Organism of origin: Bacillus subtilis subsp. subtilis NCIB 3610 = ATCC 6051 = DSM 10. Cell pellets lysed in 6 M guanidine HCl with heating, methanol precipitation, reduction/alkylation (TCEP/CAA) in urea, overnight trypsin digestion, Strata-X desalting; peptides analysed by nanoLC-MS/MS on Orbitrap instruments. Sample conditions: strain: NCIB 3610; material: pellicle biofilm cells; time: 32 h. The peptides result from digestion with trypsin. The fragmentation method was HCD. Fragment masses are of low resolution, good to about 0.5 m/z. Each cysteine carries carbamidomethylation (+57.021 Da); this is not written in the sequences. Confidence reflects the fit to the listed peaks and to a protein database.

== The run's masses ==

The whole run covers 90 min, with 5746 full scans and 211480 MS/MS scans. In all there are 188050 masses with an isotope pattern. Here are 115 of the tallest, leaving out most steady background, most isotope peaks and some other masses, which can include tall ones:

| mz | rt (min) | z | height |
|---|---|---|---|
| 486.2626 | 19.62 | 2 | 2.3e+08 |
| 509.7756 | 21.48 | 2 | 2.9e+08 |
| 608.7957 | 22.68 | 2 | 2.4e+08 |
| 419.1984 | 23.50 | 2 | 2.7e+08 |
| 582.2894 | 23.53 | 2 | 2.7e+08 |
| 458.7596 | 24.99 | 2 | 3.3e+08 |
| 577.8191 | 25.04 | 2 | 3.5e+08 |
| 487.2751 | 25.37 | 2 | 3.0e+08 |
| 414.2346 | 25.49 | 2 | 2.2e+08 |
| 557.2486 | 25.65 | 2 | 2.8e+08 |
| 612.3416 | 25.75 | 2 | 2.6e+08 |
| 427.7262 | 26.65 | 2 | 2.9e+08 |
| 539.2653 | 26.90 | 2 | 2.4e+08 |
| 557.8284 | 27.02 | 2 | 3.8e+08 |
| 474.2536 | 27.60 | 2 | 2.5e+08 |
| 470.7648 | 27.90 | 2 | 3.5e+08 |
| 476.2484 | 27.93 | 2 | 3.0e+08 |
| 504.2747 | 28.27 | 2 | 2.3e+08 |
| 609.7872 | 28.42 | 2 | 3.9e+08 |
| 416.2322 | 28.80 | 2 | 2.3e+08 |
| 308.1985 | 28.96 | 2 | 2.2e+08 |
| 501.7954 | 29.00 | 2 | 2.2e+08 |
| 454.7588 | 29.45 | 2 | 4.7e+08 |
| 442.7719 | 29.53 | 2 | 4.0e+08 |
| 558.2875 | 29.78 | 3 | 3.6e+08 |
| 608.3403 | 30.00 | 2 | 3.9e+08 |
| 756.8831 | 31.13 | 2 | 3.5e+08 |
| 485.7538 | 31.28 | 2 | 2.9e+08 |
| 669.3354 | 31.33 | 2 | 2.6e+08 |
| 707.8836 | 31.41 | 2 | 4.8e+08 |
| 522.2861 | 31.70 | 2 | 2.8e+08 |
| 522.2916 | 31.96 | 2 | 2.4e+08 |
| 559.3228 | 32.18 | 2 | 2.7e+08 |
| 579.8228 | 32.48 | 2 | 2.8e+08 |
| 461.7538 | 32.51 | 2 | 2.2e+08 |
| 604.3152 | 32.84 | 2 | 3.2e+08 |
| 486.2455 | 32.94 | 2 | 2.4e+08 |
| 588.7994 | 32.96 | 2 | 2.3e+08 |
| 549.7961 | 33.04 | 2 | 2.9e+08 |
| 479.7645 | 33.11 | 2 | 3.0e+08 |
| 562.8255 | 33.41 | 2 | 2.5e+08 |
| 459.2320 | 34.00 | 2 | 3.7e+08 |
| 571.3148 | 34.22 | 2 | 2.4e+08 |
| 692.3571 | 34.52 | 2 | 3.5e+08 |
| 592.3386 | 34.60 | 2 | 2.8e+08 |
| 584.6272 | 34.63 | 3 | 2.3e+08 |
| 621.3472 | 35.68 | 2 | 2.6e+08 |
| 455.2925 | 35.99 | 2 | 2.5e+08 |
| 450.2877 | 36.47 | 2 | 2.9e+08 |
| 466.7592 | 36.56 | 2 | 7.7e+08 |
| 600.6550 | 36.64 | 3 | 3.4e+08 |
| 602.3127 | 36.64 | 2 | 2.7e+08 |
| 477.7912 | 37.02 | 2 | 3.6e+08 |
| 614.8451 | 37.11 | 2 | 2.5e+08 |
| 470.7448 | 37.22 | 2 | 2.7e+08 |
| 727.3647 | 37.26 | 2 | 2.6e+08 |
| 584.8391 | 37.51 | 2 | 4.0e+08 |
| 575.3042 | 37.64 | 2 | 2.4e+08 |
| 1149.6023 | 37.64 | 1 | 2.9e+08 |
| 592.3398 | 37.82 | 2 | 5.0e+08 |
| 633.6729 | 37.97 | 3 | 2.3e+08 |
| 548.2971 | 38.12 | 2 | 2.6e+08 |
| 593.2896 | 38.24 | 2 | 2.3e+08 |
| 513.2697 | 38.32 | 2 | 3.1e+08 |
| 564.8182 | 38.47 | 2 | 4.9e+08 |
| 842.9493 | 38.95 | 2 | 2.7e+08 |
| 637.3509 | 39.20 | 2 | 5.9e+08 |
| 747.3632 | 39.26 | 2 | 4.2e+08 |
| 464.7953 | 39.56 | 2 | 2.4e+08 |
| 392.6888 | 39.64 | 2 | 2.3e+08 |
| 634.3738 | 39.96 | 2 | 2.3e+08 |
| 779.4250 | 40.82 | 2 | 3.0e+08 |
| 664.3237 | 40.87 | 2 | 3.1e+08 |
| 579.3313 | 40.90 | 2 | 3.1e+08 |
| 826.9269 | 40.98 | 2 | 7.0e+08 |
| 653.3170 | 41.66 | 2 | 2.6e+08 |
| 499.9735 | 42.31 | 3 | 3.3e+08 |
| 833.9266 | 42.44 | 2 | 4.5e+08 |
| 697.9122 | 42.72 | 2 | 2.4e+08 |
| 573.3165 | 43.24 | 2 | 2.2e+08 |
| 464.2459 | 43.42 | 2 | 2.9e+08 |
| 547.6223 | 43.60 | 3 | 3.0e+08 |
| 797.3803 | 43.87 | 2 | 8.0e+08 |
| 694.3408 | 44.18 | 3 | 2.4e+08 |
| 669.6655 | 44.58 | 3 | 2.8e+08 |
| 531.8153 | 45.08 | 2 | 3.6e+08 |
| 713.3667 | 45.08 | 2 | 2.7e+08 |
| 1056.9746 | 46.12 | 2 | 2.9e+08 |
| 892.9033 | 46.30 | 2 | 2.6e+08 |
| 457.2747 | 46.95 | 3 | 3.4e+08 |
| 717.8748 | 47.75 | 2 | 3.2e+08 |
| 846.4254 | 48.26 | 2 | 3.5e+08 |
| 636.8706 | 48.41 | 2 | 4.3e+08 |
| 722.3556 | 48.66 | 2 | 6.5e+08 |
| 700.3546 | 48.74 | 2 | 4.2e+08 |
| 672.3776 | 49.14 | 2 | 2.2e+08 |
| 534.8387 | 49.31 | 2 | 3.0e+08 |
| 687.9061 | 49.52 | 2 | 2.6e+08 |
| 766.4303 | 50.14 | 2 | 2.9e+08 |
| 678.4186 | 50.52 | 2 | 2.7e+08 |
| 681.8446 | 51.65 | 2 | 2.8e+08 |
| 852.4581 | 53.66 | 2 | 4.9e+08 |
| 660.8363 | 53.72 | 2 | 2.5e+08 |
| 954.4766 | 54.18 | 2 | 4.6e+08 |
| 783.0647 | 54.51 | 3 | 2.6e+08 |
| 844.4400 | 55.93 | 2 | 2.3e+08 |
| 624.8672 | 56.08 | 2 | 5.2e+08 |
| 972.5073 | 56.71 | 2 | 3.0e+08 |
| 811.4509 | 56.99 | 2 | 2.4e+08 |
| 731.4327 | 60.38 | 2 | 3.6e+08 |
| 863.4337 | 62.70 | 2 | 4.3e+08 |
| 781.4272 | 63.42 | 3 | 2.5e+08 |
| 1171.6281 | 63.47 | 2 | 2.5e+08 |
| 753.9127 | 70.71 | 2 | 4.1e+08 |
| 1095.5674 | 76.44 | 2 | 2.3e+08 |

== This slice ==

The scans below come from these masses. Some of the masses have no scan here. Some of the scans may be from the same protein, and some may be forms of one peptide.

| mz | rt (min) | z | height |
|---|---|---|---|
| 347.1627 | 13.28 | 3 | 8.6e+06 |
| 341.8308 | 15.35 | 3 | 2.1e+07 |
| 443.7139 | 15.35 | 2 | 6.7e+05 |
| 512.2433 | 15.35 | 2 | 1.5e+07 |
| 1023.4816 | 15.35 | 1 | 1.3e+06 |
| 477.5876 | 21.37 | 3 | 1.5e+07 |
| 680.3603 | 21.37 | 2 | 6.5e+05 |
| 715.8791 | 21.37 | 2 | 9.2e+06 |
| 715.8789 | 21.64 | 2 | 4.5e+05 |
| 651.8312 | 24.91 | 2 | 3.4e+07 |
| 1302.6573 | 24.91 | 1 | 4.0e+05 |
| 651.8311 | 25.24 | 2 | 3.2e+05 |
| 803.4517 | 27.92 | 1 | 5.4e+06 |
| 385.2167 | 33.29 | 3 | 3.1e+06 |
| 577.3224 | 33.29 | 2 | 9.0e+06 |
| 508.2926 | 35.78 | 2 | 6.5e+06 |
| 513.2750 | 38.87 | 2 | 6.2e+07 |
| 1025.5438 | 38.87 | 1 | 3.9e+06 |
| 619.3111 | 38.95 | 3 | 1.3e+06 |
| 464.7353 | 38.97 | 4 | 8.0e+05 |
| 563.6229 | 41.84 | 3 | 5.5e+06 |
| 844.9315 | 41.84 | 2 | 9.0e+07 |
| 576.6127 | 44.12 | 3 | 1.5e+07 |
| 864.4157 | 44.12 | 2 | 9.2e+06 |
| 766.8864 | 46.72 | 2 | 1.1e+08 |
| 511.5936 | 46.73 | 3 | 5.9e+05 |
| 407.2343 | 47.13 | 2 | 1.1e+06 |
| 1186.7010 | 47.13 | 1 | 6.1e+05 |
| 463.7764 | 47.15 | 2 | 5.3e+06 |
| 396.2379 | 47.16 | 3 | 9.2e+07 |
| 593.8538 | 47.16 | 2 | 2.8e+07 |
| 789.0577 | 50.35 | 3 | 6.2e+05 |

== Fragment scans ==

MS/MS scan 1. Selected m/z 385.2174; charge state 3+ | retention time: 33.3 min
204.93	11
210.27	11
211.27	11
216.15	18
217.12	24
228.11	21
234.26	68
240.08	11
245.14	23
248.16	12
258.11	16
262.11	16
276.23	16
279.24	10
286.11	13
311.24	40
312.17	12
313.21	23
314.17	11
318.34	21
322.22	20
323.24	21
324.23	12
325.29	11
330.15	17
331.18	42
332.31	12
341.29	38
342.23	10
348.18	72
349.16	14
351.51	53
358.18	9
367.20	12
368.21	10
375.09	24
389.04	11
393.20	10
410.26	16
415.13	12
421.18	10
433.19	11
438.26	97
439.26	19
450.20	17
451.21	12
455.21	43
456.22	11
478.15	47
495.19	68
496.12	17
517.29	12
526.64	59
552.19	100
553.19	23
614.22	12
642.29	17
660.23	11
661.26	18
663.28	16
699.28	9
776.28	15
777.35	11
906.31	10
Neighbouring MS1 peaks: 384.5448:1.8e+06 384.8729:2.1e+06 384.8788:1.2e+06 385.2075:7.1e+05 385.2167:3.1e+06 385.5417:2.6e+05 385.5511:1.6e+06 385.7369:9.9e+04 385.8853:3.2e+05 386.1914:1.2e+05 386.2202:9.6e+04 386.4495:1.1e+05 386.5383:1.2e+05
Assigned peaks: 234.26 = y2 +SK; 348.18 = y3 +N; 495.19 = y4 +F; 552.19 = y5 +G; 699.28 = y6 +F; 228.11 = b2 +KV; 341.29 = b3 +I; 455.21 = b4 +N; 478.15 = y4-NH3; 323.24 = b3-H2O; 438.26 = b4-NH3; 313.21 = a3; 330.15 = b6^2 or y3-H2O; 439.26 = b4-NH3 iso1; 456.22 = b4 iso1; 496.12 = y4 iso1; 553.19 = y5 iso1
Peptide call: KVINFGFNSK 0.99
Source protein: 3-oxo-glucose-6-phosphate:glutamate aminotransferase (ntdA, O07566)

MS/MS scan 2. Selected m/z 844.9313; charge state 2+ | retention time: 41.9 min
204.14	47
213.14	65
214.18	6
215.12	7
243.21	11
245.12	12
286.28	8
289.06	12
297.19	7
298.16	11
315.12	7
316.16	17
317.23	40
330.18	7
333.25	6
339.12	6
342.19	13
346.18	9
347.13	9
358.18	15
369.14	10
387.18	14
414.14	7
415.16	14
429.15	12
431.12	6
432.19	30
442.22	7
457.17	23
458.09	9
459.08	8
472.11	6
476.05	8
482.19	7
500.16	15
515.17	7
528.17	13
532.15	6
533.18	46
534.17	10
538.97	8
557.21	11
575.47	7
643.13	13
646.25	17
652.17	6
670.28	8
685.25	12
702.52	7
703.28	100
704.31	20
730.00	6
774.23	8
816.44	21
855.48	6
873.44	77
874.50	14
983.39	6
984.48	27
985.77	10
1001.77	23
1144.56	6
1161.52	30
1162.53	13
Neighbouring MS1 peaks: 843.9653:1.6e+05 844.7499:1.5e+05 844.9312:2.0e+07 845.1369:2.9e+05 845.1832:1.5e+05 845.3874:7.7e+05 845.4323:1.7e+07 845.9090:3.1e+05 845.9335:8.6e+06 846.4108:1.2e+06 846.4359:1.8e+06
Assigned peaks: 204.14 = y2 +GK; 317.23 = y3 +L; 432.19 = y4 +D; 533.18 = y5 +T; 646.25 = y6 +L; 703.28 = y7 +G; 816.44 = y8 +I; 873.44 = y9 +G; 1161.52 = y11 +CQ; 213.14 = b2 +VI; 342.19 = b3 +E; 457.17 = b4 +D; 528.17 = b5 +A; 414.14 = y4-H2O; 415.16 = y4-NH3; 515.17 = y5-H2O; 685.25 = y7-H2O; 855.48 = y9-H2O; 984.48 = y10-NH3; 1144.56 = y11-NH3; 670.28 = b6-H2O; 429.15 = a4; 500.16 = a5; 458.09 = b4 iso1; 534.17 = y5 iso1; 704.31 = y7 iso1; 874.50 = y9 iso1; 1162.53 = y11 iso1
Peptide call: VIEDACQGIGLTDLGK 0.99
Source protein: 3-oxo-glucose-6-phosphate:glutamate aminotransferase (ntdA, O07566)

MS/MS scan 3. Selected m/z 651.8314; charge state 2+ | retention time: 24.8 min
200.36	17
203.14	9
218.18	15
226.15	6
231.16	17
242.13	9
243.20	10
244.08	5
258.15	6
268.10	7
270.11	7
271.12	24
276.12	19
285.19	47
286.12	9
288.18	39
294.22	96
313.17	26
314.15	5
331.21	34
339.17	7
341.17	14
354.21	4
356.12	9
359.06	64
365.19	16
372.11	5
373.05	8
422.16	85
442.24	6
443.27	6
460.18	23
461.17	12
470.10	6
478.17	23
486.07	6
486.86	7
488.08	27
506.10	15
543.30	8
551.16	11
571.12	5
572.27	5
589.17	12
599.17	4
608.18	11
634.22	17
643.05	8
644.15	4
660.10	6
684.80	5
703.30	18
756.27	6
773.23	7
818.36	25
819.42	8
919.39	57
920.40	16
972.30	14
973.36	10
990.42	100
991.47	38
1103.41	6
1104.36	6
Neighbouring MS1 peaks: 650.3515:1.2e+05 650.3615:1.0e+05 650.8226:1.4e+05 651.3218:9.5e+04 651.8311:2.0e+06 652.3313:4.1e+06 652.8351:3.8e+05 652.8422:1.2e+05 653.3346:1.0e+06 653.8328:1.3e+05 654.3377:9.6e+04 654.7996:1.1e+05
Assigned peaks: 218.18 = y2 +AK; 331.21 = y3 +L; 589.17 = y5 +EE; 703.30 = y6 +N; 818.36 = y7 +D; 919.39 = y8 +T; 990.42 = y9 +A; 1103.41 = y10 +I; 313.17 = b4; 972.30 = b10; 442.24 = y4-H2O; 285.19 = a4; 356.12 = a5; 460.18 = y4 or y8^2; 819.42 = y7 iso1; 920.40 = y8 iso1; 973.36 = b10 iso1; 991.47 = y9 iso1
Peptide call: AGAIATDNEELAK 0.99
Source protein: 3-oxo-glucose-6-phosphate:glutamate aminotransferase (ntdA, O07566)

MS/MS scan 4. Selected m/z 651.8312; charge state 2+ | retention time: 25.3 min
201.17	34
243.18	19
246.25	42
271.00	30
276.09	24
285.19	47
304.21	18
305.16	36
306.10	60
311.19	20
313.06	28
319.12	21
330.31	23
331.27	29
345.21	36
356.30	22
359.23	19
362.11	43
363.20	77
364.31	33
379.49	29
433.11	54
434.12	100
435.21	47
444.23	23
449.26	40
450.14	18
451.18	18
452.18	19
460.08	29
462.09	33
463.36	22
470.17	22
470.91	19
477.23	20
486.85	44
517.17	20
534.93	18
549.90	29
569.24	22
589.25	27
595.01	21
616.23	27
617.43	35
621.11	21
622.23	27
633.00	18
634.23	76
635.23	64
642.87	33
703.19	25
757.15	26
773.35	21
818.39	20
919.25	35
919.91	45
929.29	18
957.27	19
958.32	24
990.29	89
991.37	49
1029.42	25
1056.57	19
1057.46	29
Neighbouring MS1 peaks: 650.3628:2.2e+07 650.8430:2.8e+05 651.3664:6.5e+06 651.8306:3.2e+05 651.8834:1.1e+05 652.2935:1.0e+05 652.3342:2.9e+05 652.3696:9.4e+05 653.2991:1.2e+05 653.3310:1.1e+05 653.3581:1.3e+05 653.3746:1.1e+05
The same precursor as scan 3 and at about the same time. Shared peaks include scan 3's b4, y3, y5, y6, y7, y8 and y9.
Assigned peaks: 331.27 = y3 +LAK; 460.08 = y4 +E; 589.25 = y5 +E; 703.19 = y6 +N; 818.39 = y7 +D; 919.25 = y8 +T; 990.29 = y9 +A; 616.23 = y12^2 +GAI; 313.06 = b4; 642.87 = p-H2O^2; 991.37 = y9 iso1
Peptide call: AGAIATDNEELAK 0.99
Source protein: 3-oxo-glucose-6-phosphate:glutamate aminotransferase (ntdA, O07566)

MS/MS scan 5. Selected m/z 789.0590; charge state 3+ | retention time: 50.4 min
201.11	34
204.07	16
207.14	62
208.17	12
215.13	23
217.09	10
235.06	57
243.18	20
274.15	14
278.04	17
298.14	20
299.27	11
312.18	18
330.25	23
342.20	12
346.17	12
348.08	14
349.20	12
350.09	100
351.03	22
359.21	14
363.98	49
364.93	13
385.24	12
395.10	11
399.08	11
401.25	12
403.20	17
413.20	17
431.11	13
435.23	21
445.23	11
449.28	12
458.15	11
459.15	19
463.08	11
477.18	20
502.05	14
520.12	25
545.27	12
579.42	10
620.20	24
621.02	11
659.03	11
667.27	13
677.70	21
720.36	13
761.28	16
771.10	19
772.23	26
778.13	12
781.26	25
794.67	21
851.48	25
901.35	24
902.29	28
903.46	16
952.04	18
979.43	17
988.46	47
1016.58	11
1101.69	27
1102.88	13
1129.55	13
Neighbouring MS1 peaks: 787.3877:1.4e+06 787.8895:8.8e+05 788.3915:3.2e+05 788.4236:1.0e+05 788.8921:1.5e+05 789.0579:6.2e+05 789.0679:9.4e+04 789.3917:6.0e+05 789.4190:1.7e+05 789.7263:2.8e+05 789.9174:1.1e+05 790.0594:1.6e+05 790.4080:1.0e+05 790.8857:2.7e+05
Assigned peaks: 204.07 = y2 +GK; 363.98 = y3 +C; 520.12 = y5 +GV; 667.27 = y6 +F; 781.26 = y7 +N; 979.43 = y8 +K[+70.0419]; 620.20 = y10^2 +PY; 677.70 = y11^2 +N; 901.35 = y15^2; 1101.69 = y19^2; 235.06 = b2 +YA; 350.09 = b3 +D; 207.14 = a2; 463.08 = b4 or y4; 952.04 = y16^2 or b16^2; 351.03 = b3 iso1; 364.93 = y3 iso1
Peptide call: YADITTLSFNPYK[+70.0419]NFGVCGK 0.70
Source protein: 3-oxo-glucose-6-phosphate:glutamate aminotransferase (ntdA, O07566), if the peptide is right

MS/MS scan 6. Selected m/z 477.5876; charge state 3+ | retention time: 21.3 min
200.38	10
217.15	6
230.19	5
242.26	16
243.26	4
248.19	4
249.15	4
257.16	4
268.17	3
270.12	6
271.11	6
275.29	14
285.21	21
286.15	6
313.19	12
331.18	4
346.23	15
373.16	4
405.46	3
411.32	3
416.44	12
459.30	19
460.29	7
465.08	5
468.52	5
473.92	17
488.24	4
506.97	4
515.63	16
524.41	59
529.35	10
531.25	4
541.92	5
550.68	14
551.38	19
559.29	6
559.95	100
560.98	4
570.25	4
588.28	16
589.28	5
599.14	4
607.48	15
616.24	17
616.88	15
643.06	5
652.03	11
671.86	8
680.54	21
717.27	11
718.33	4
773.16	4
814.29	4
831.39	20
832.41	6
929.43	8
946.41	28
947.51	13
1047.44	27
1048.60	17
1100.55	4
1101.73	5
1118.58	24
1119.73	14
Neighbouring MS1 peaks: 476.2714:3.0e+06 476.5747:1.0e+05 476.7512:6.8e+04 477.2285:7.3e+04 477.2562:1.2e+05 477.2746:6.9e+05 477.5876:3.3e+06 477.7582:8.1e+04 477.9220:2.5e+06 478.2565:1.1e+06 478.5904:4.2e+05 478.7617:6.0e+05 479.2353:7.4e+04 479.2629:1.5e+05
Against scan 3, this peptide measures about 128.09 Da heavier. Recurring here: scan 3's b4. Shifted by that mass: scan 3's y2 to 346.23 (y3 here), y3 to 459.30 (y4 here), y5 to 717.27 (y6 here), y6 to 831.39 (y7 here), y7 to 946.41 (y8 here).
Assigned peaks: 275.29 = y2 +KK; 346.23 = y3 +A; 459.30 = y4 +L; 230.19 = y4^2; 588.28 = y5 +E; 717.27 = y6 +E; 831.39 = y7 +N; 416.44 = y7^2; 946.41 = y8 +D; 473.92 = y8^2; 1047.44 = y9 +T; 524.41 = y9^2; 1118.58 = y10 +A; 559.95 = y10^2; 616.24 = y11^2 +I; 652.03 = y12^2 +A; 680.54 = y13^2 +G; 313.19 = b4; 257.16 = y2-H2O; 929.43 = y8-NH3; 1100.55 = y10-H2O; 607.48 = y11-H2O^2; 285.21 = a4; 460.29 = y4 iso1; 589.28 = y5 iso1; 718.33 = y6 iso1; 832.41 = y7 iso1; 947.51 = y8 iso1; 1048.60 = y9 iso1; 1119.73 = y10 iso1
Peptide call: AGAIATDNEELAKK 0.99
Source protein: 3-oxo-glucose-6-phosphate:glutamate aminotransferase (ntdA, O07566)

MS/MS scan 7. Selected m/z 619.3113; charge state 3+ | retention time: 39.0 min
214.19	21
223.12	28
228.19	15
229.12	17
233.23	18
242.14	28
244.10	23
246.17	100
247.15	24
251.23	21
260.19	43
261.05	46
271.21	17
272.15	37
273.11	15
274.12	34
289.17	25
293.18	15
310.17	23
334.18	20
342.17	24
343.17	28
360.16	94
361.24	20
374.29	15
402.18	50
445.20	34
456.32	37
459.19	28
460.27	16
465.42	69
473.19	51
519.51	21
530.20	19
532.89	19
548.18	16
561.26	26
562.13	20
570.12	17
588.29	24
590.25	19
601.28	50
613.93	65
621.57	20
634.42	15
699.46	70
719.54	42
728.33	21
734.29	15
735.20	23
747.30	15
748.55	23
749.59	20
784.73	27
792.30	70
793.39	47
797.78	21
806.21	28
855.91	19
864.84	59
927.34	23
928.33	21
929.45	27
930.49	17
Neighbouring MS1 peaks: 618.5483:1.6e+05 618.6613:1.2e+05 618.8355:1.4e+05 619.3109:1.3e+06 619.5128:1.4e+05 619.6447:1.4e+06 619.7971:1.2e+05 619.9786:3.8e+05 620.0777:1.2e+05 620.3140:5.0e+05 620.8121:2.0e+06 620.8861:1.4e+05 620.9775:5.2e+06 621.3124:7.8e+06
Assigned peaks: 246.17 = y2 +VK; 360.16 = y3 +N; 459.19 = y4 +V; 588.29 = y5 +E; 792.30 = y7 +GF; 929.45 = y8 +H; 465.42 = y8^2; 590.25 = y10^2 +SY; 728.33 = y12^2 +QF; 864.84 = y14^2 +CI; 289.17 = b2 +KC; 402.18 = b3 +I; 530.20 = b4 +Q; 927.34 = b7 +FSY; 532.89 = b8^2 +H; 561.26 = b9^2 +G; 699.46 = b11^2 +FE; 229.12 = y2-NH3; 342.17 = y3-H2O; 343.17 = y3-NH3; 747.30 = b6-NH3; 261.05 = a2; 361.24 = y3 iso1; 793.39 = y7 iso1; 930.49 = y8 iso1
Peptide call: KCIQFSYHGFEVNVK 0.99
Source protein: 3-oxo-glucose-6-phosphate:glutamate aminotransferase (ntdA, O07566)

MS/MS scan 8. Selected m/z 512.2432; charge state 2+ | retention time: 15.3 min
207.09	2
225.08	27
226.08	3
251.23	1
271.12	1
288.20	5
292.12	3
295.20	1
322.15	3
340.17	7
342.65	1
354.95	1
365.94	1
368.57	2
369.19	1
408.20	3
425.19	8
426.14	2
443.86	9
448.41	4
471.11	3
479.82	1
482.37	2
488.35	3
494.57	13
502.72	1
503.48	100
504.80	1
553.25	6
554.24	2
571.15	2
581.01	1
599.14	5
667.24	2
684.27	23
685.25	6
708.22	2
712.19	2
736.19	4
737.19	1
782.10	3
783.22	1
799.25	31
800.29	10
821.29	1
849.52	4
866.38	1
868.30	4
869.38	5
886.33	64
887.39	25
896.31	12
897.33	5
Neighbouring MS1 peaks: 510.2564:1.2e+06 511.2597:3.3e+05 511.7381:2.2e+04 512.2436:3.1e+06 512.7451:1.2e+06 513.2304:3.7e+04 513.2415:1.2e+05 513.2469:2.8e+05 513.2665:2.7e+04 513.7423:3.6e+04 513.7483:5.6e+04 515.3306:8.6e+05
Assigned peaks: 288.20 = y2 +IR; 425.19 = y3 +H; 553.25 = y4 +Q; 684.27 = y5 +M; 799.25 = y6 +D; 886.33 = y7 +S; 443.86 = y7^2; 225.08 = b2 +HS; 340.17 = b3 +D; 471.11 = b4 +M; 599.14 = b5 +Q; 736.19 = b6 +H; 408.20 = y3-NH3; 868.30 = y7-H2O; 869.38 = y7-NH3; 322.15 = b3-H2O; 503.48 = p-H2O^2; 426.14 = y3 iso1; 554.24 = y4 iso1; 685.25 = y5 iso1; 737.19 = b6 iso1; 800.29 = y6 iso1; 887.39 = y7 iso1
Peptide call: HSDMQHIR 0.99
Source protein: 3-oxo-glucose-6-phosphate:glutamate aminotransferase (ntdA, O07566)

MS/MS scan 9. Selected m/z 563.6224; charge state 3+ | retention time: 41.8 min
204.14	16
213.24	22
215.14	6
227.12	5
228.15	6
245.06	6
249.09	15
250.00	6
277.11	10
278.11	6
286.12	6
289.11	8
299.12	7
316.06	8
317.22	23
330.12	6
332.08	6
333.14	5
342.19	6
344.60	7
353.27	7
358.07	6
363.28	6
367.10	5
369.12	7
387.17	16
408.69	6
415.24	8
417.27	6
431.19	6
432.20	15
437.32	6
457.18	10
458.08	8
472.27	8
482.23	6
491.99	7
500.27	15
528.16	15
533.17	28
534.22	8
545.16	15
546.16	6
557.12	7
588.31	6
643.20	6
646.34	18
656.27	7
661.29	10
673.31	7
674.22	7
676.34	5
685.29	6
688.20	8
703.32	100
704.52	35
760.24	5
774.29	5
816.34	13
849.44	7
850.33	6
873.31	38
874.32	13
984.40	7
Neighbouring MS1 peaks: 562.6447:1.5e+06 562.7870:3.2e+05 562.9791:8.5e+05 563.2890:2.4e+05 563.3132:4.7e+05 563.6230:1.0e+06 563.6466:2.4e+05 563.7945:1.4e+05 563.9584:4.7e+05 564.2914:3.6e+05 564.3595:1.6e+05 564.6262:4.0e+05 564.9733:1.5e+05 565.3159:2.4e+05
Same neutral mass as scan 2, at another charge and at about the same time. The peaks in common include that scan's b4, b5, y2, y3, y4, y5, y6 and y7.
Assigned peaks: 204.14 = y2 +GK; 317.22 = y3 +L; 432.20 = y4 +D; 533.17 = y5 +T; 646.34 = y6 +L; 703.32 = y7 +G; 213.24 = b2 +VI; 342.19 = b3 +E; 457.18 = b4 +D; 528.16 = b5 +A; 688.20 = b6 +C; 873.31 = b8 +QG; 299.12 = y3-H2O; 415.24 = y4-NH3; 685.29 = y7-H2O; 816.34 = b7 or y8; 534.22 = y5 iso1; 704.52 = y7 iso1; 874.32 = b8 iso1
Peptide call: VIEDACQGIGLTDLGK 0.99
Source protein: 3-oxo-glucose-6-phosphate:glutamate aminotransferase (ntdA, O07566)

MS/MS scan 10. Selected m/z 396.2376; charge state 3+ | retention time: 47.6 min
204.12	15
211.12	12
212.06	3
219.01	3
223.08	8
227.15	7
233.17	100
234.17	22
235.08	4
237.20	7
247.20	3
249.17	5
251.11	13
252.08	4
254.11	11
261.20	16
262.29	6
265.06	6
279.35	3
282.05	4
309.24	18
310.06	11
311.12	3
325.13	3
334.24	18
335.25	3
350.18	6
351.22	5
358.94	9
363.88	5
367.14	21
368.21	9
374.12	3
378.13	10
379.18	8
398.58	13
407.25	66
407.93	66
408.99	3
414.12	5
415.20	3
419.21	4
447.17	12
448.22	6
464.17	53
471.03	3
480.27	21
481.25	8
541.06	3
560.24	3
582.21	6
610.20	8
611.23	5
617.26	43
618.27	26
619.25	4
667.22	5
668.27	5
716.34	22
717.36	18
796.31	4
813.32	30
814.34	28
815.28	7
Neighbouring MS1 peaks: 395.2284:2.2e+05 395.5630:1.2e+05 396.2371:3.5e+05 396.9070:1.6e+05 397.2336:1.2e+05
Assigned peaks: 204.12 = y2 +GK; 367.14 = y3 +Y; 480.27 = y4 +L; 617.26 = y5 +H; 309.24 = y5^2; 716.34 = y6 +V; 358.94 = y6^2; 813.32 = y7 +P; 407.25 = y7^2; 464.17 = y8^2 +L; 261.20 = b2 +FI; 374.12 = b3 +L; 233.17 = a2; 481.25 = y4 iso1
Peptide call: FILPVHLYGK 0.99
Source protein: 3-oxo-glucose-6-phosphate:glutamate aminotransferase (ntdA, O07566)

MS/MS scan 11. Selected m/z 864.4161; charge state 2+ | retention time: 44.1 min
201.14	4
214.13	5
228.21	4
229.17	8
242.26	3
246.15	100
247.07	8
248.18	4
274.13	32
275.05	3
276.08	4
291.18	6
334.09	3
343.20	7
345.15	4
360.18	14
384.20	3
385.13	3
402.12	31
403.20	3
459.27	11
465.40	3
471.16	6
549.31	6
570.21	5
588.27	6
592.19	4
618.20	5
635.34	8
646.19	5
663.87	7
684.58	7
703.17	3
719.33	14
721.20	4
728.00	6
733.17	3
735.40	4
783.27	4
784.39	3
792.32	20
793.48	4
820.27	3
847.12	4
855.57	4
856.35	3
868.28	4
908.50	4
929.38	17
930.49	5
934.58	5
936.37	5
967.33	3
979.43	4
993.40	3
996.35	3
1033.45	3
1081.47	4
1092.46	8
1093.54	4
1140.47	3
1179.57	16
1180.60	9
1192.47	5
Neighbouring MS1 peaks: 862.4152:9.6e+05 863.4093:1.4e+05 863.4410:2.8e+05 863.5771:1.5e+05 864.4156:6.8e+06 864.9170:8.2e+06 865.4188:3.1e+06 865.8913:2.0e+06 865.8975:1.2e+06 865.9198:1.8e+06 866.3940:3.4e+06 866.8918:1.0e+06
Relative to scan 7, the neutral mass is about 128.09 Da lighter. Recurring here: that scan's y2, y3, y4, y5, y7 and y8. Moved by the same mass, divided by the ion's charge: that scan's b3 to 274.13 (b2 here), b4 to 402.12 (b3 here), y12^2 to 663.87 (y11^2 here).
Assigned peaks: 246.15 = y2 +VK; 360.18 = y3 +N; 459.27 = y4 +V; 588.27 = y5 +E; 735.40 = y6 +F; 792.32 = y7 +G; 929.38 = y8 +H; 1092.46 = y9 +Y; 1179.57 = y10 +S; 663.87 = y11^2 +F; 274.13 = b2 +CI; 402.12 = b3 +Q; 549.31 = b4 +F; 936.37 = b7 +SYH; 993.40 = b8 +G; 1140.47 = b9 +F; 228.21 = y2-H2O; 229.17 = y2-NH3; 343.20 = y3-NH3; 384.20 = b3-H2O; 385.13 = b3-NH3; 618.20 = b5-H2O; 719.33 = y12-H2O^2 or y12-NH3^2; 403.20 = b3 iso1; 793.48 = y7 iso1; 930.49 = y8 iso1; 1093.54 = y9 iso1; 1180.60 = y10 iso1
Peptide call: CIQFSYHGFEVNVK 0.99
Source protein: 3-oxo-glucose-6-phosphate:glutamate aminotransferase (ntdA, O07566)

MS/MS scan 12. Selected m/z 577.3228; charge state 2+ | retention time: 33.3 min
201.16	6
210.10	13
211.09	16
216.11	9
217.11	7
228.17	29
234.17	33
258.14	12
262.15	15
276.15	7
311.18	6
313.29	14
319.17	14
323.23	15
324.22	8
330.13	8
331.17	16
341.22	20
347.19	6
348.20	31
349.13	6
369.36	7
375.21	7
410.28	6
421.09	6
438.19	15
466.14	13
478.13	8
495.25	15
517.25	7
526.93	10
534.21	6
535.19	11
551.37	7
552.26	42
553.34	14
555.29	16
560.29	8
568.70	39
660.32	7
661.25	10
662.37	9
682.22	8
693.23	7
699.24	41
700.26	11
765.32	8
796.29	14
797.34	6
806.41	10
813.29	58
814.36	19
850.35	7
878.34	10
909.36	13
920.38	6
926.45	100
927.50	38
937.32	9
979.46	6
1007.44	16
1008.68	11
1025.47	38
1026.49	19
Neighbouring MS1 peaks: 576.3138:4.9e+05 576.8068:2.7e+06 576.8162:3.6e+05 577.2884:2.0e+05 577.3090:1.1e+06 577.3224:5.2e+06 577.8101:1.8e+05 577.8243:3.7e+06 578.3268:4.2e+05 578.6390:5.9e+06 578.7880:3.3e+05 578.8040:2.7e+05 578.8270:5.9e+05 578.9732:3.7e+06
Same neutral mass as scan 1, in a different charge state and at about the same time. Shared peaks include scan 1's b2, b3, y2, y3, y4, y5 and y6.
Assigned peaks: 234.17 = y2 +SK; 348.20 = y3 +N; 495.25 = y4 +F; 552.26 = y5 +G; 699.24 = y6 +F; 813.29 = y7 +N; 926.45 = y8 +I; 1025.47 = y9 +V; 228.17 = b2 +KV; 341.22 = b3 +I; 806.41 = b7; 920.38 = b8 +N; 1007.44 = b9 +S; 216.11 = y2-H2O; 331.17 = y3-NH3; 478.13 = y4-NH3; 534.21 = y5-H2O; 535.19 = y5-NH3; 682.22 = y6-NH3; 210.10 = b2-H2O; 211.09 = b2-NH3; 323.23 = b3-H2O; 438.19 = b4-NH3; 313.29 = a3; 979.46 = a9; 330.13 = y3-H2O or b6^2; 568.70 = p-H2O^2; 553.34 = y5 iso1; 700.26 = y6 iso1; 814.36 = y7 iso1; 927.50 = y8 iso1; 1026.49 = y9 iso1
Peptide call: KVINFGFNSK 0.99
Source protein: 3-oxo-glucose-6-phosphate:glutamate aminotransferase (ntdA, O07566)

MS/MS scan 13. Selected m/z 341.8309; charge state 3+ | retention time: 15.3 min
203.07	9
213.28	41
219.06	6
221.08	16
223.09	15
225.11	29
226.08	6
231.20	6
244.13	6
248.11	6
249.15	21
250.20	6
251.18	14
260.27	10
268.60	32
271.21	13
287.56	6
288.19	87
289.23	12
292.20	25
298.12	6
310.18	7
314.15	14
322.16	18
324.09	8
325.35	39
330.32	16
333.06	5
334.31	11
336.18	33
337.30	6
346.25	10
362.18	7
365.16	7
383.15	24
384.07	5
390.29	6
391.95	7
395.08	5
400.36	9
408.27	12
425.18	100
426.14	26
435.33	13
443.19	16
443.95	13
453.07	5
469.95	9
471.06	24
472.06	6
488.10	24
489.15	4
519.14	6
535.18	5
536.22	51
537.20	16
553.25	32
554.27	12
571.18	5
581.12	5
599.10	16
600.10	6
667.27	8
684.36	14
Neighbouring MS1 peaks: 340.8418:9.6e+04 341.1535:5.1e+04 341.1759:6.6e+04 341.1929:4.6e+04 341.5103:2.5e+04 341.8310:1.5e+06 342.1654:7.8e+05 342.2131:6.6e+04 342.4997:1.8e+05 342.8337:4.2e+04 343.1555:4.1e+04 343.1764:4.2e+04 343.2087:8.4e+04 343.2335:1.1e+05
Same neutral mass as scan 8, at another charge and at about the same time. Shared peaks include scan 8's b2, b4, b5, y2, y3, y4 and y5.
Assigned peaks: 288.19 = y2 +IR; 425.18 = y3 +H; 213.28 = y3^2; 553.25 = y4 +Q; 684.36 = y5 +M; 400.36 = y6^2 +D; 225.11 = b2 +HS; 471.06 = b4 +DM; 599.10 = b5 +Q; 453.07 = b4-H2O; 581.12 = b5-H2O; 426.14 = y3 iso1; 472.06 = b4 iso1; 554.27 = y4 iso1; 600.10 = b5 iso1
Peptide call: HSDMQHIR 0.99
Source protein: 3-oxo-glucose-6-phosphate:glutamate aminotransferase (ntdA, O07566)

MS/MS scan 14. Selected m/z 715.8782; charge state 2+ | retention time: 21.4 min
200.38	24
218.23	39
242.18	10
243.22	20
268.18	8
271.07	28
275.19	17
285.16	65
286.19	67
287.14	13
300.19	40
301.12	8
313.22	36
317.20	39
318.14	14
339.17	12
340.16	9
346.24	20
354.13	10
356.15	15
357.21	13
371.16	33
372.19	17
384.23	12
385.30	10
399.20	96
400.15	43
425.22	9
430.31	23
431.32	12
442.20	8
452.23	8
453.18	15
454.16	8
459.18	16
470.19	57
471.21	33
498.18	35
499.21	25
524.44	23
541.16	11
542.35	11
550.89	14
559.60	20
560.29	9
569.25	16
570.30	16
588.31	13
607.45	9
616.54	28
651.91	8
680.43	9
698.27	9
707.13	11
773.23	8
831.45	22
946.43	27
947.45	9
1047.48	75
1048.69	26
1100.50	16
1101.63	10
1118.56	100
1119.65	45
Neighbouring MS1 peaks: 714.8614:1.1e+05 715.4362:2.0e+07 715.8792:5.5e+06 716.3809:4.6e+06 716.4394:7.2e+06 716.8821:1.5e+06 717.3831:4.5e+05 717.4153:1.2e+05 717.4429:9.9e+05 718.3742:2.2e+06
Same neutral mass as scan 6, at another charge and at about the same time. Recurring here: scan 6's y7, y8, y9, y9^2, y10, y11^2, y12^2 and y13^2.
Assigned peaks: 275.19 = y2 +KK; 346.24 = y3 +A; 459.18 = y4 +L; 588.31 = y5 +E; 831.45 = y7 +NE; 946.43 = y8 +D; 1047.48 = y9 +T; 524.44 = y9^2; 1118.56 = y10 +A; 616.54 = y11^2 +I; 651.91 = y12^2 +A; 680.43 = y13^2 +G; 313.22 = b4; 384.23 = b5 +A; 285.16 = a4; 356.15 = a5; 707.13 = p-H2O^2; 947.45 = y8 iso1; 1119.65 = y10 iso1
Peptide call: AGAIATDNEELAKK 0.99
Source protein: 3-oxo-glucose-6-phosphate:glutamate aminotransferase (ntdA, O07566)

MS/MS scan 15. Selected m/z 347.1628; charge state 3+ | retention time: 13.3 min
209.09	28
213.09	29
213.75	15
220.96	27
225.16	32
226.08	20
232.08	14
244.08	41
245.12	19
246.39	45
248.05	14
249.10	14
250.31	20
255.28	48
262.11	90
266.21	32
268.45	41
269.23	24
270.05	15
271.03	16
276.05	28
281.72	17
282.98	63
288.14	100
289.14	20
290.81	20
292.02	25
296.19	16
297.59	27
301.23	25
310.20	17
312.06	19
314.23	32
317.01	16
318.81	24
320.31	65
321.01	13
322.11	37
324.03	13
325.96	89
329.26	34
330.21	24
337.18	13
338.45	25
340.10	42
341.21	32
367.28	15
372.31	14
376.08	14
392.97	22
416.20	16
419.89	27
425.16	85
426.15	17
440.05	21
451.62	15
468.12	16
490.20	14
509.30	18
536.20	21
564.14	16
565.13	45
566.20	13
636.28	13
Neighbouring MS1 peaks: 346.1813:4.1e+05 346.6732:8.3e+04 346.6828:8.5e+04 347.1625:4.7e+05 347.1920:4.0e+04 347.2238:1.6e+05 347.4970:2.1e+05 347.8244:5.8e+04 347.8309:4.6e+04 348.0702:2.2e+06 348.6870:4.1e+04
Compared with scan 8, this peptide measures about 15.99 Da heavier. Shared peaks include scan 8's b2, b3, y2 and y3.
Assigned peaks: 288.14 = y2 +IR; 425.16 = y3 +H; 225.16 = b2 +HS; 340.10 = b3 +D; 244.08 = b4^2 +M[+15.9949]; 312.06 = a3; 426.15 = y3 iso1
Peptide call: HSDM[+15.9949]QHIR 0.99
Source protein: 3-oxo-glucose-6-phosphate:glutamate aminotransferase (ntdA, O07566)

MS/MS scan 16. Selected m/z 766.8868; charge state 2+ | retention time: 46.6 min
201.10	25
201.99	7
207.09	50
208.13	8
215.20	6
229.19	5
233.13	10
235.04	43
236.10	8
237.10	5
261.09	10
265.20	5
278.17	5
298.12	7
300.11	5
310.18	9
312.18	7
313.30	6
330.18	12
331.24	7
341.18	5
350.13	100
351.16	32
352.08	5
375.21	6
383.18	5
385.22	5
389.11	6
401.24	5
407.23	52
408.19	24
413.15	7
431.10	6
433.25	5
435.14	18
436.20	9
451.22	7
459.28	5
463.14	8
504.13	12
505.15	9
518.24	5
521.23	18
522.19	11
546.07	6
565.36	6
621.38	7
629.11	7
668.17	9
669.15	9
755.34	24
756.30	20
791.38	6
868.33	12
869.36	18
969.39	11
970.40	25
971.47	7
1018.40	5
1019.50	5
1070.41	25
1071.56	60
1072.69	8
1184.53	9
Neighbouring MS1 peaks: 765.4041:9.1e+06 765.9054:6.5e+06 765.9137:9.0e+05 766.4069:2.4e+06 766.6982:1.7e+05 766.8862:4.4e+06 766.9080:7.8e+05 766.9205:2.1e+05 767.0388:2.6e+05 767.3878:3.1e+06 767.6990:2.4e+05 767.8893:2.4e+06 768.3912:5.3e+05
Assigned peaks: 310.18 = y2 +YK; 407.23 = y3 +P; 521.23 = y4 +N; 668.17 = y5 +F; 755.34 = y6 +S; 868.33 = y7 +L; 969.39 = y8 +T; 1070.41 = y9 +T; 235.04 = b2 +YA; 350.13 = b3 +D; 463.14 = b4 +I; 389.11 = y3-H2O; 504.13 = y4-NH3; 207.09 = a2; 435.14 = a4; 351.16 = b3 iso1
Peptide call: YADITTLSFNPYK 0.99
Source protein: 3-oxo-glucose-6-phosphate:glutamate aminotransferase (ntdA, O07566)

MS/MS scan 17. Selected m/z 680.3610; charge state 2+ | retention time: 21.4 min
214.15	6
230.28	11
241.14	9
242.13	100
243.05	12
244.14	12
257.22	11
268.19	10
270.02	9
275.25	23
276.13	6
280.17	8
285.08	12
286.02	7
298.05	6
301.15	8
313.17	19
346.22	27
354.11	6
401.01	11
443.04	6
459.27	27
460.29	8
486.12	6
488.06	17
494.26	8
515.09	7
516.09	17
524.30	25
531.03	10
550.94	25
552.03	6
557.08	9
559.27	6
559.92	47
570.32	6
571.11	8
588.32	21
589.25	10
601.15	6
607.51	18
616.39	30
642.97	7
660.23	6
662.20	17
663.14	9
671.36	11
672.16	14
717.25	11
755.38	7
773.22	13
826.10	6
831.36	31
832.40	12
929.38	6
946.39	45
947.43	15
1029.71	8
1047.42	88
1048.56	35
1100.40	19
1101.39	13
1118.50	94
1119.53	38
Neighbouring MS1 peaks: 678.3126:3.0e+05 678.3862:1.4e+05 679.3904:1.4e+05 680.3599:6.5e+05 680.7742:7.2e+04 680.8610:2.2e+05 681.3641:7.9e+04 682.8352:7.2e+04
Against scan 6, the neutral mass is about 71.03 Da lighter. The two peak together, so the shorter may have broken off the longer in the ion source. Recurring here: scan 6's y6, y7, y8, y9, y9^2, y10, y10^2 and y11^2. Moved by the same mass: scan 6's b4 to 242.13 (b3 here).
Assigned peaks: 275.25 = y2 +KK; 346.22 = y3 +A; 459.27 = y4 +L; 588.32 = y5 +E; 717.25 = y6 +E; 831.36 = y7 +N; 946.39 = y8 +D; 1047.42 = y9 +T; 524.30 = y9^2; 1118.50 = y10 +A; 559.92 = y10^2; 616.39 = y11^2 +I; 242.13 = b3 +GAI; 313.17 = b4 +A; 257.22 = y2-H2O; 570.32 = y5-H2O; 929.38 = y8-NH3; 642.97 = y12-H2O^2; 755.38 = b8-NH3; 214.15 = a3; 285.08 = a4; 607.51 = y11-H2O^2 or b12^2; 671.36 = p-H2O^2; 460.29 = y4 iso1; 589.25 = y5 iso1; 832.40 = y7 iso1; 947.43 = y8 iso1; 1048.56 = y9 iso1; 1119.53 = y10 iso1
Peptide call: GAIATDNEELAKK 0.99
Source protein: 3-oxo-glucose-6-phosphate:glutamate aminotransferase (ntdA, O07566)

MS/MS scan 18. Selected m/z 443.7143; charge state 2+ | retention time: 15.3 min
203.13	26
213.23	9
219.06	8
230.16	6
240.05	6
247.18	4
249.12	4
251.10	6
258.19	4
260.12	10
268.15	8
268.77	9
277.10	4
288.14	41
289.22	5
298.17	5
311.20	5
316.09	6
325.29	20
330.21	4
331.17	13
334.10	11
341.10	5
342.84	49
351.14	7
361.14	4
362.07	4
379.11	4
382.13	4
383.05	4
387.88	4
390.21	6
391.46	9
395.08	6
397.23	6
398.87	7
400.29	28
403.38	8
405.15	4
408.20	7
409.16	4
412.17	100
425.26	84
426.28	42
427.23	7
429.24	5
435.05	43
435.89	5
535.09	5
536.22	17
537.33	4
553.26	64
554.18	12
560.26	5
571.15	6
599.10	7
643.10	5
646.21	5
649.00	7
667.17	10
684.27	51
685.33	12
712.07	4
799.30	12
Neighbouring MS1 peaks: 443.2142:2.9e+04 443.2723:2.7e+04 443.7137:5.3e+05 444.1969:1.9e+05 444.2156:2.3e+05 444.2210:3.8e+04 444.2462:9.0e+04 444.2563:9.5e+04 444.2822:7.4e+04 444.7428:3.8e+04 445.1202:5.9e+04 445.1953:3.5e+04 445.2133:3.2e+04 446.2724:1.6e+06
Relative to scan 13, this peptide measures about 137.06 Da lighter. The two peak together, so the shorter may have broken off the longer in the ion source. Recurring here: scan 13's y2, y3, y4, y5 and y6^2. Moved by the same mass: scan 13's b4 to 334.10 (b3 here).
Assigned peaks: 288.14 = y2 +IR; 425.26 = y3 +H; 553.26 = y4 +Q; 684.27 = y5 +M; 342.84 = y5^2; 799.30 = y6 +D; 400.29 = y6^2; 203.13 = b2 +SD; 334.10 = b3 +M; 599.10 = b5 +QH; 408.20 = y3-NH3; 536.22 = y4-NH3; 316.09 = b3-H2O; 571.15 = a5; 435.05 = p-H2O^2; 537.33 = y4-NH3 iso1; 554.18 = y4 iso1; 685.33 = y5 iso1
Peptide call: SDMQHIR 0.99
Source protein: 3-oxo-glucose-6-phosphate:glutamate aminotransferase (ntdA, O07566)

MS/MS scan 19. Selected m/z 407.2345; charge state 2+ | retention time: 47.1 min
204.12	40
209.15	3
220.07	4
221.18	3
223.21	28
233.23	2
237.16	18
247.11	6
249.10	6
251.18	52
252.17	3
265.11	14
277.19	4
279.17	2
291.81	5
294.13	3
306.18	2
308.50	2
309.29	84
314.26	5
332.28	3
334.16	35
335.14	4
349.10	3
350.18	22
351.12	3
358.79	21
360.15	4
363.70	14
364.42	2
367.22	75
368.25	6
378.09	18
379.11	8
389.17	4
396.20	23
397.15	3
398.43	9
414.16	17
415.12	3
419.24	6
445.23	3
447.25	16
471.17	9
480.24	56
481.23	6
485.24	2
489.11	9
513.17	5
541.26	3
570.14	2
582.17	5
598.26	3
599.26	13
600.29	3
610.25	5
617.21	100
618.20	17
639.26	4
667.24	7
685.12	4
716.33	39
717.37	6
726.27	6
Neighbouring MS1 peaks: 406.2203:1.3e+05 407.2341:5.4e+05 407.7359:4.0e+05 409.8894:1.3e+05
Relative to scan 10, the neutral mass is about 373.24 Da lighter. The two peak together, so the shorter may have broken off the longer in the ion source. Shared peaks include that scan's y2, y3, y4, y5, y5^2, y6 and y6^2.
Assigned peaks: 204.12 = y2 +GK; 367.22 = y3 +Y; 480.24 = y4 +L; 617.21 = y5 +H; 309.29 = y5^2; 716.33 = y6 +V; 358.79 = y6^2; 334.16 = b3 +PVH; 447.25 = b4 +L; 610.25 = b5 +Y; 667.24 = b6 +G; 350.18 = y3-NH3; 599.26 = y5-H2O; 306.18 = a3; 398.43 = p-H2O^2; 351.12 = y3-NH3 iso1; 368.25 = y3 iso1; 481.23 = y4 iso1; 618.20 = y5 iso1; 717.37 = y6 iso1
Peptide call: PVHLYGK 0.99
Source protein: 3-oxo-glucose-6-phosphate:glutamate aminotransferase (ntdA, O07566)

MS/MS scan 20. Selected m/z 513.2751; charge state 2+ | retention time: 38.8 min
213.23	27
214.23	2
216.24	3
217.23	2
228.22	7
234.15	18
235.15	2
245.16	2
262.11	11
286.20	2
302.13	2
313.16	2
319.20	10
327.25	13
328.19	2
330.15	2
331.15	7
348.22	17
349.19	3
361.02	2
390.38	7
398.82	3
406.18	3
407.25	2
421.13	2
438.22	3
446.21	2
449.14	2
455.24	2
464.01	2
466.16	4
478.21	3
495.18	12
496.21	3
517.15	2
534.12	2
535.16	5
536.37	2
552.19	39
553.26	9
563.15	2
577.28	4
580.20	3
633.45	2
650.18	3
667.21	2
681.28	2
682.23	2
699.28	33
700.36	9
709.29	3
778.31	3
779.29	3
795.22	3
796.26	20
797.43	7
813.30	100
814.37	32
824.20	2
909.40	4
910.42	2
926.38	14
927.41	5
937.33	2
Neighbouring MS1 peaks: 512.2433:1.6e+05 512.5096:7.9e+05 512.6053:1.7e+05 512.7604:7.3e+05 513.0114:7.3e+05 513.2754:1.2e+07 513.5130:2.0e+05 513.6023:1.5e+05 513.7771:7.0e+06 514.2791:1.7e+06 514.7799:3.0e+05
Relative to scan 1, this peptide measures about 128.09 Da lighter. Shared peaks include that scan's y2, y3, y4, y5 and y6. Moved by the same mass: scan 1's b3 to 213.23 (b2 here), b4 to 327.25 (b3 here).
Assigned peaks: 234.15 = y2 +SK; 348.22 = y3 +N; 495.18 = y4 +F; 552.19 = y5 +G; 699.28 = y6 +F; 813.30 = y7 +N; 926.38 = y8 +I; 213.23 = b2 +VI; 327.25 = b3 +N; 330.15 = y3-H2O; 331.15 = y3-NH3; 478.21 = y4-NH3; 535.16 = y5-NH3; 682.23 = y6-NH3; 795.22 = y7-H2O; 796.26 = y7-NH3; 909.40 = y8-NH3; 496.21 = y4 iso1; 553.26 = y5 iso1; 700.36 = y6 iso1; 797.43 = y7-NH3 iso1; 814.37 = y7 iso1; 910.42 = y8-NH3 iso1; 927.41 = y8 iso1
Peptide call: VINFGFNSK 0.99
Source protein: 3-oxo-glucose-6-phosphate:glutamate aminotransferase (ntdA, O07566)

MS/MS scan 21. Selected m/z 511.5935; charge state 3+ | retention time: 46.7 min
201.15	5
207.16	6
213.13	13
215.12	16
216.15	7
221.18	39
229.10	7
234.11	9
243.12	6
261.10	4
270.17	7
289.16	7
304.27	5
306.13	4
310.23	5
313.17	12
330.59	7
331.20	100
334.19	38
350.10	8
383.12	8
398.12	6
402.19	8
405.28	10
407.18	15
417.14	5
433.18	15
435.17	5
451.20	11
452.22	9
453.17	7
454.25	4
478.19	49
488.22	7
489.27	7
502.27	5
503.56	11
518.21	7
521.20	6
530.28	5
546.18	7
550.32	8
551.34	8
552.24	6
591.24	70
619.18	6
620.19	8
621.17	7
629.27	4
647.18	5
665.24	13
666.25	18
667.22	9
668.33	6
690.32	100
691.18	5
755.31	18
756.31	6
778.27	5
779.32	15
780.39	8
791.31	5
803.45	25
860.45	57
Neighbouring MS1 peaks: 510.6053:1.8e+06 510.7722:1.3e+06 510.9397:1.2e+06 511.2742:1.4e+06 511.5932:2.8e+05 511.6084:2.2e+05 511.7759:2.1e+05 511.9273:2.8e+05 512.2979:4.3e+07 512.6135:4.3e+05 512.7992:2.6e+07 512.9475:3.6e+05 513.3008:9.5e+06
The same neutral mass as scan 16, at another charge and at about the same time. Recurring here: that scan's b3, y2, y3, y4 and y6.
Assigned peaks: 310.23 = y2 +YK; 407.18 = y3 +P; 521.20 = y4 +N; 755.31 = y6 +SF; 350.10 = b3 +YAD; 665.24 = b6 +ITT; 778.27 = b7 +L; 433.18 = b8^2 +S; 546.18 = b5-H2O; 207.16 = a2; 756.31 = y6 iso1
Peptide call: YADITTLSFNPYK 0.90
Source protein: 3-oxo-glucose-6-phosphate:glutamate aminotransferase (ntdA, O07566)

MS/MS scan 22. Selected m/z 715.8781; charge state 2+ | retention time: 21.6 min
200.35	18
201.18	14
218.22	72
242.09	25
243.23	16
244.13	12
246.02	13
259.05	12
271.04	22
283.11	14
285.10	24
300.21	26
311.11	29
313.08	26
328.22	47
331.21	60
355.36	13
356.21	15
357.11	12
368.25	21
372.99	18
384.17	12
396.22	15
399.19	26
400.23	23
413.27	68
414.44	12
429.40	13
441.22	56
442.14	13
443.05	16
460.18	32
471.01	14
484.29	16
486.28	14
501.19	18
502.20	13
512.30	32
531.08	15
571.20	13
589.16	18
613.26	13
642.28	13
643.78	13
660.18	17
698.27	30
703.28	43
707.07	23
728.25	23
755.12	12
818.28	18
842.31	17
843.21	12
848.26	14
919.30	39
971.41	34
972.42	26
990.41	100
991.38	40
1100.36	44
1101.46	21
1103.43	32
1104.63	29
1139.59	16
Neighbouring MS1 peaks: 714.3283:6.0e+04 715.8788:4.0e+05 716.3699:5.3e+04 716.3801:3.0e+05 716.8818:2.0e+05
Against scan 3, this peptide measures about 128.09 Da heavier. The peaks in common include scan 3's y2, y3, y5, y6, y7, y8, y9 and y10. Moved by the same mass: scan 3's b4 to 441.22 (b5 here), b10 to 1100.36 (b11 here).
Assigned peaks: 218.22 = y2 +AK; 331.21 = y3 +L; 460.18 = y4 +E; 589.16 = y5 +E; 703.28 = y6 +N; 818.28 = y7 +D; 919.30 = y8 +T; 990.41 = y9 +A; 1103.43 = y10 +I; 328.22 = b4; 441.22 = b5 +I; 512.30 = b6 +A; 613.26 = b7 +T; 728.25 = b8 +D; 842.31 = b9 +N; 971.41 = b10 +E; 1100.36 = b11 +E; 313.08 = y3-H2O; 311.11 = b4-NH3; 300.21 = a4; 413.27 = a5; 484.29 = a6; 707.07 = p-H2O^2; 442.14 = b5 iso1; 991.38 = y9 iso1; 1101.46 = b11 iso1
Peptide call: KAGAIATDNEELAK 0.99
Source protein: 3-oxo-glucose-6-phosphate:glutamate aminotransferase (ntdA, O07566)

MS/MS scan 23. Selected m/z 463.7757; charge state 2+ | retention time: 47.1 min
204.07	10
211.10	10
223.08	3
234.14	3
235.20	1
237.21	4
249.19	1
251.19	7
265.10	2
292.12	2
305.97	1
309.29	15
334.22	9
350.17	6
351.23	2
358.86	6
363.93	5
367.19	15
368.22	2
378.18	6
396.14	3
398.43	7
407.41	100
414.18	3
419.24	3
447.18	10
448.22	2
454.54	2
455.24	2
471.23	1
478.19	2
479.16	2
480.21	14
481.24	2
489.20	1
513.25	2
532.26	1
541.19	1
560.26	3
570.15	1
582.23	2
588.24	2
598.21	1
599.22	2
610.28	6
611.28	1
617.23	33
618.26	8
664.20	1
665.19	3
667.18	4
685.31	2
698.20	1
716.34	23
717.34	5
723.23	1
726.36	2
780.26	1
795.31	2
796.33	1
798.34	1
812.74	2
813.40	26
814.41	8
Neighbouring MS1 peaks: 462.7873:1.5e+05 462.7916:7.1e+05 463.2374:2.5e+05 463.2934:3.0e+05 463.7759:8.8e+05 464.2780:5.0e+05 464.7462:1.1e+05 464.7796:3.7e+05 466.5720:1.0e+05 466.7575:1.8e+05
Relative to scan 19, this peptide measures about 113.08 Da heavier. The two peak together, so the shorter may have broken off the longer in the ion source. Shared peaks include scan 19's y2, y3, y4, y5, y5^2 and y6. Moved by the same mass: that scan's b3 to 447.18 (b4 here), b4 to 560.26 (b5 here).
Assigned peaks: 204.07 = y2 +GK; 367.19 = y3 +Y; 480.21 = y4 +L; 617.23 = y5 +H; 309.29 = y5^2; 716.34 = y6 +V; 813.40 = y7 +P; 407.41 = y7^2; 211.10 = b2 +LP; 447.18 = b4 +VH; 560.26 = b5 +L; 419.24 = a4; 368.22 = y3 iso1; 448.22 = b4 iso1; 481.24 = y4 iso1; 618.26 = y5 iso1; 717.34 = y6 iso1; 814.41 = y7 iso1
Peptide call: LPVHLYGK 0.99
Source protein: 3-oxo-glucose-6-phosphate:glutamate aminotransferase (ntdA, O07566)

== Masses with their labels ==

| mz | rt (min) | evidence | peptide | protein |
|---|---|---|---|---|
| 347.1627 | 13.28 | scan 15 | HSDM[+15.9949]QHIR | ntdA |
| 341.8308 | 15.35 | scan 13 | HSDMQHIR | ntdA |
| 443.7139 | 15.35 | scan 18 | SDMQHIR | ntdA |
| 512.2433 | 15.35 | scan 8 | HSDMQHIR | ntdA |
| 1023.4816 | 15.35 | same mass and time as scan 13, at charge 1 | HSDMQHIR | ntdA |
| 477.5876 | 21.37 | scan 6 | AGAIATDNEELAKK | ntdA |
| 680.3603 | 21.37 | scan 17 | GAIATDNEELAKK | ntdA |
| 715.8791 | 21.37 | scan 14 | AGAIATDNEELAKK | ntdA |
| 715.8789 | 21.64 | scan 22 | KAGAIATDNEELAK | ntdA |
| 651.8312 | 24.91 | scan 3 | AGAIATDNEELAK | ntdA |
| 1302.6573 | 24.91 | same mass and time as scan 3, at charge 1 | AGAIATDNEELAK | ntdA |
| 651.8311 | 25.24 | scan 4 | AGAIATDNEELAK | ntdA |
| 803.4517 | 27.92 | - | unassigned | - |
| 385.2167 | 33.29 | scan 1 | KVINFGFNSK | ntdA |
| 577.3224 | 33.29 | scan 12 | KVINFGFNSK | ntdA |
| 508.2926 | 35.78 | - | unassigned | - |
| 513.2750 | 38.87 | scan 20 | VINFGFNSK | ntdA |
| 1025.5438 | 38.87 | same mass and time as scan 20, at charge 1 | VINFGFNSK | ntdA |
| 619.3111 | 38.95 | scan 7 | KCIQFSYHGFEVNVK | ntdA |
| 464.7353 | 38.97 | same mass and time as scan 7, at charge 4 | KCIQFSYHGFEVNVK | ntdA |
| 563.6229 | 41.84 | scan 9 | VIEDACQGIGLTDLGK | ntdA |
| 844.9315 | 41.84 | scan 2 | VIEDACQGIGLTDLGK | ntdA |
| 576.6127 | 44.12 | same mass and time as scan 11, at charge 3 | CIQFSYHGFEVNVK | ntdA |
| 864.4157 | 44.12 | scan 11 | CIQFSYHGFEVNVK | ntdA |
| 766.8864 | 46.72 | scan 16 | YADITTLSFNPYK | ntdA |
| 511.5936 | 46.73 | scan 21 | YADITTLSFNPYK | ntdA |
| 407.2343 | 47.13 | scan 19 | PVHLYGK | ntdA |
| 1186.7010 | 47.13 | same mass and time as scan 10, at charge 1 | FILPVHLYGK | ntdA |
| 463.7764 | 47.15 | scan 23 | LPVHLYGK | ntdA |
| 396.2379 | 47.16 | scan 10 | FILPVHLYGK | ntdA |
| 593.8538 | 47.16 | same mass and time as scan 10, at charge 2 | FILPVHLYGK | ntdA |
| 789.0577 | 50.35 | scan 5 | YADITTLSFNPYK[+70.0419]NFGVCGK (uncertain) | ntdA, if the peptide is right |

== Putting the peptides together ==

- Scans 1, 2, 3, 4, 6, 7, 8, 9, 10, 11, 12, 13, 14, 15, 16, 17, 18, 19, 20, 21, 22 and 23: 15 peptides of 3-oxo-glucose-6-phosphate:glutamate aminotransferase (ntdA, O07566). These scans cover residues 192-209, 219-247, 254-282 and 285-294 of its 441 residues. Scan 5 may belong here too.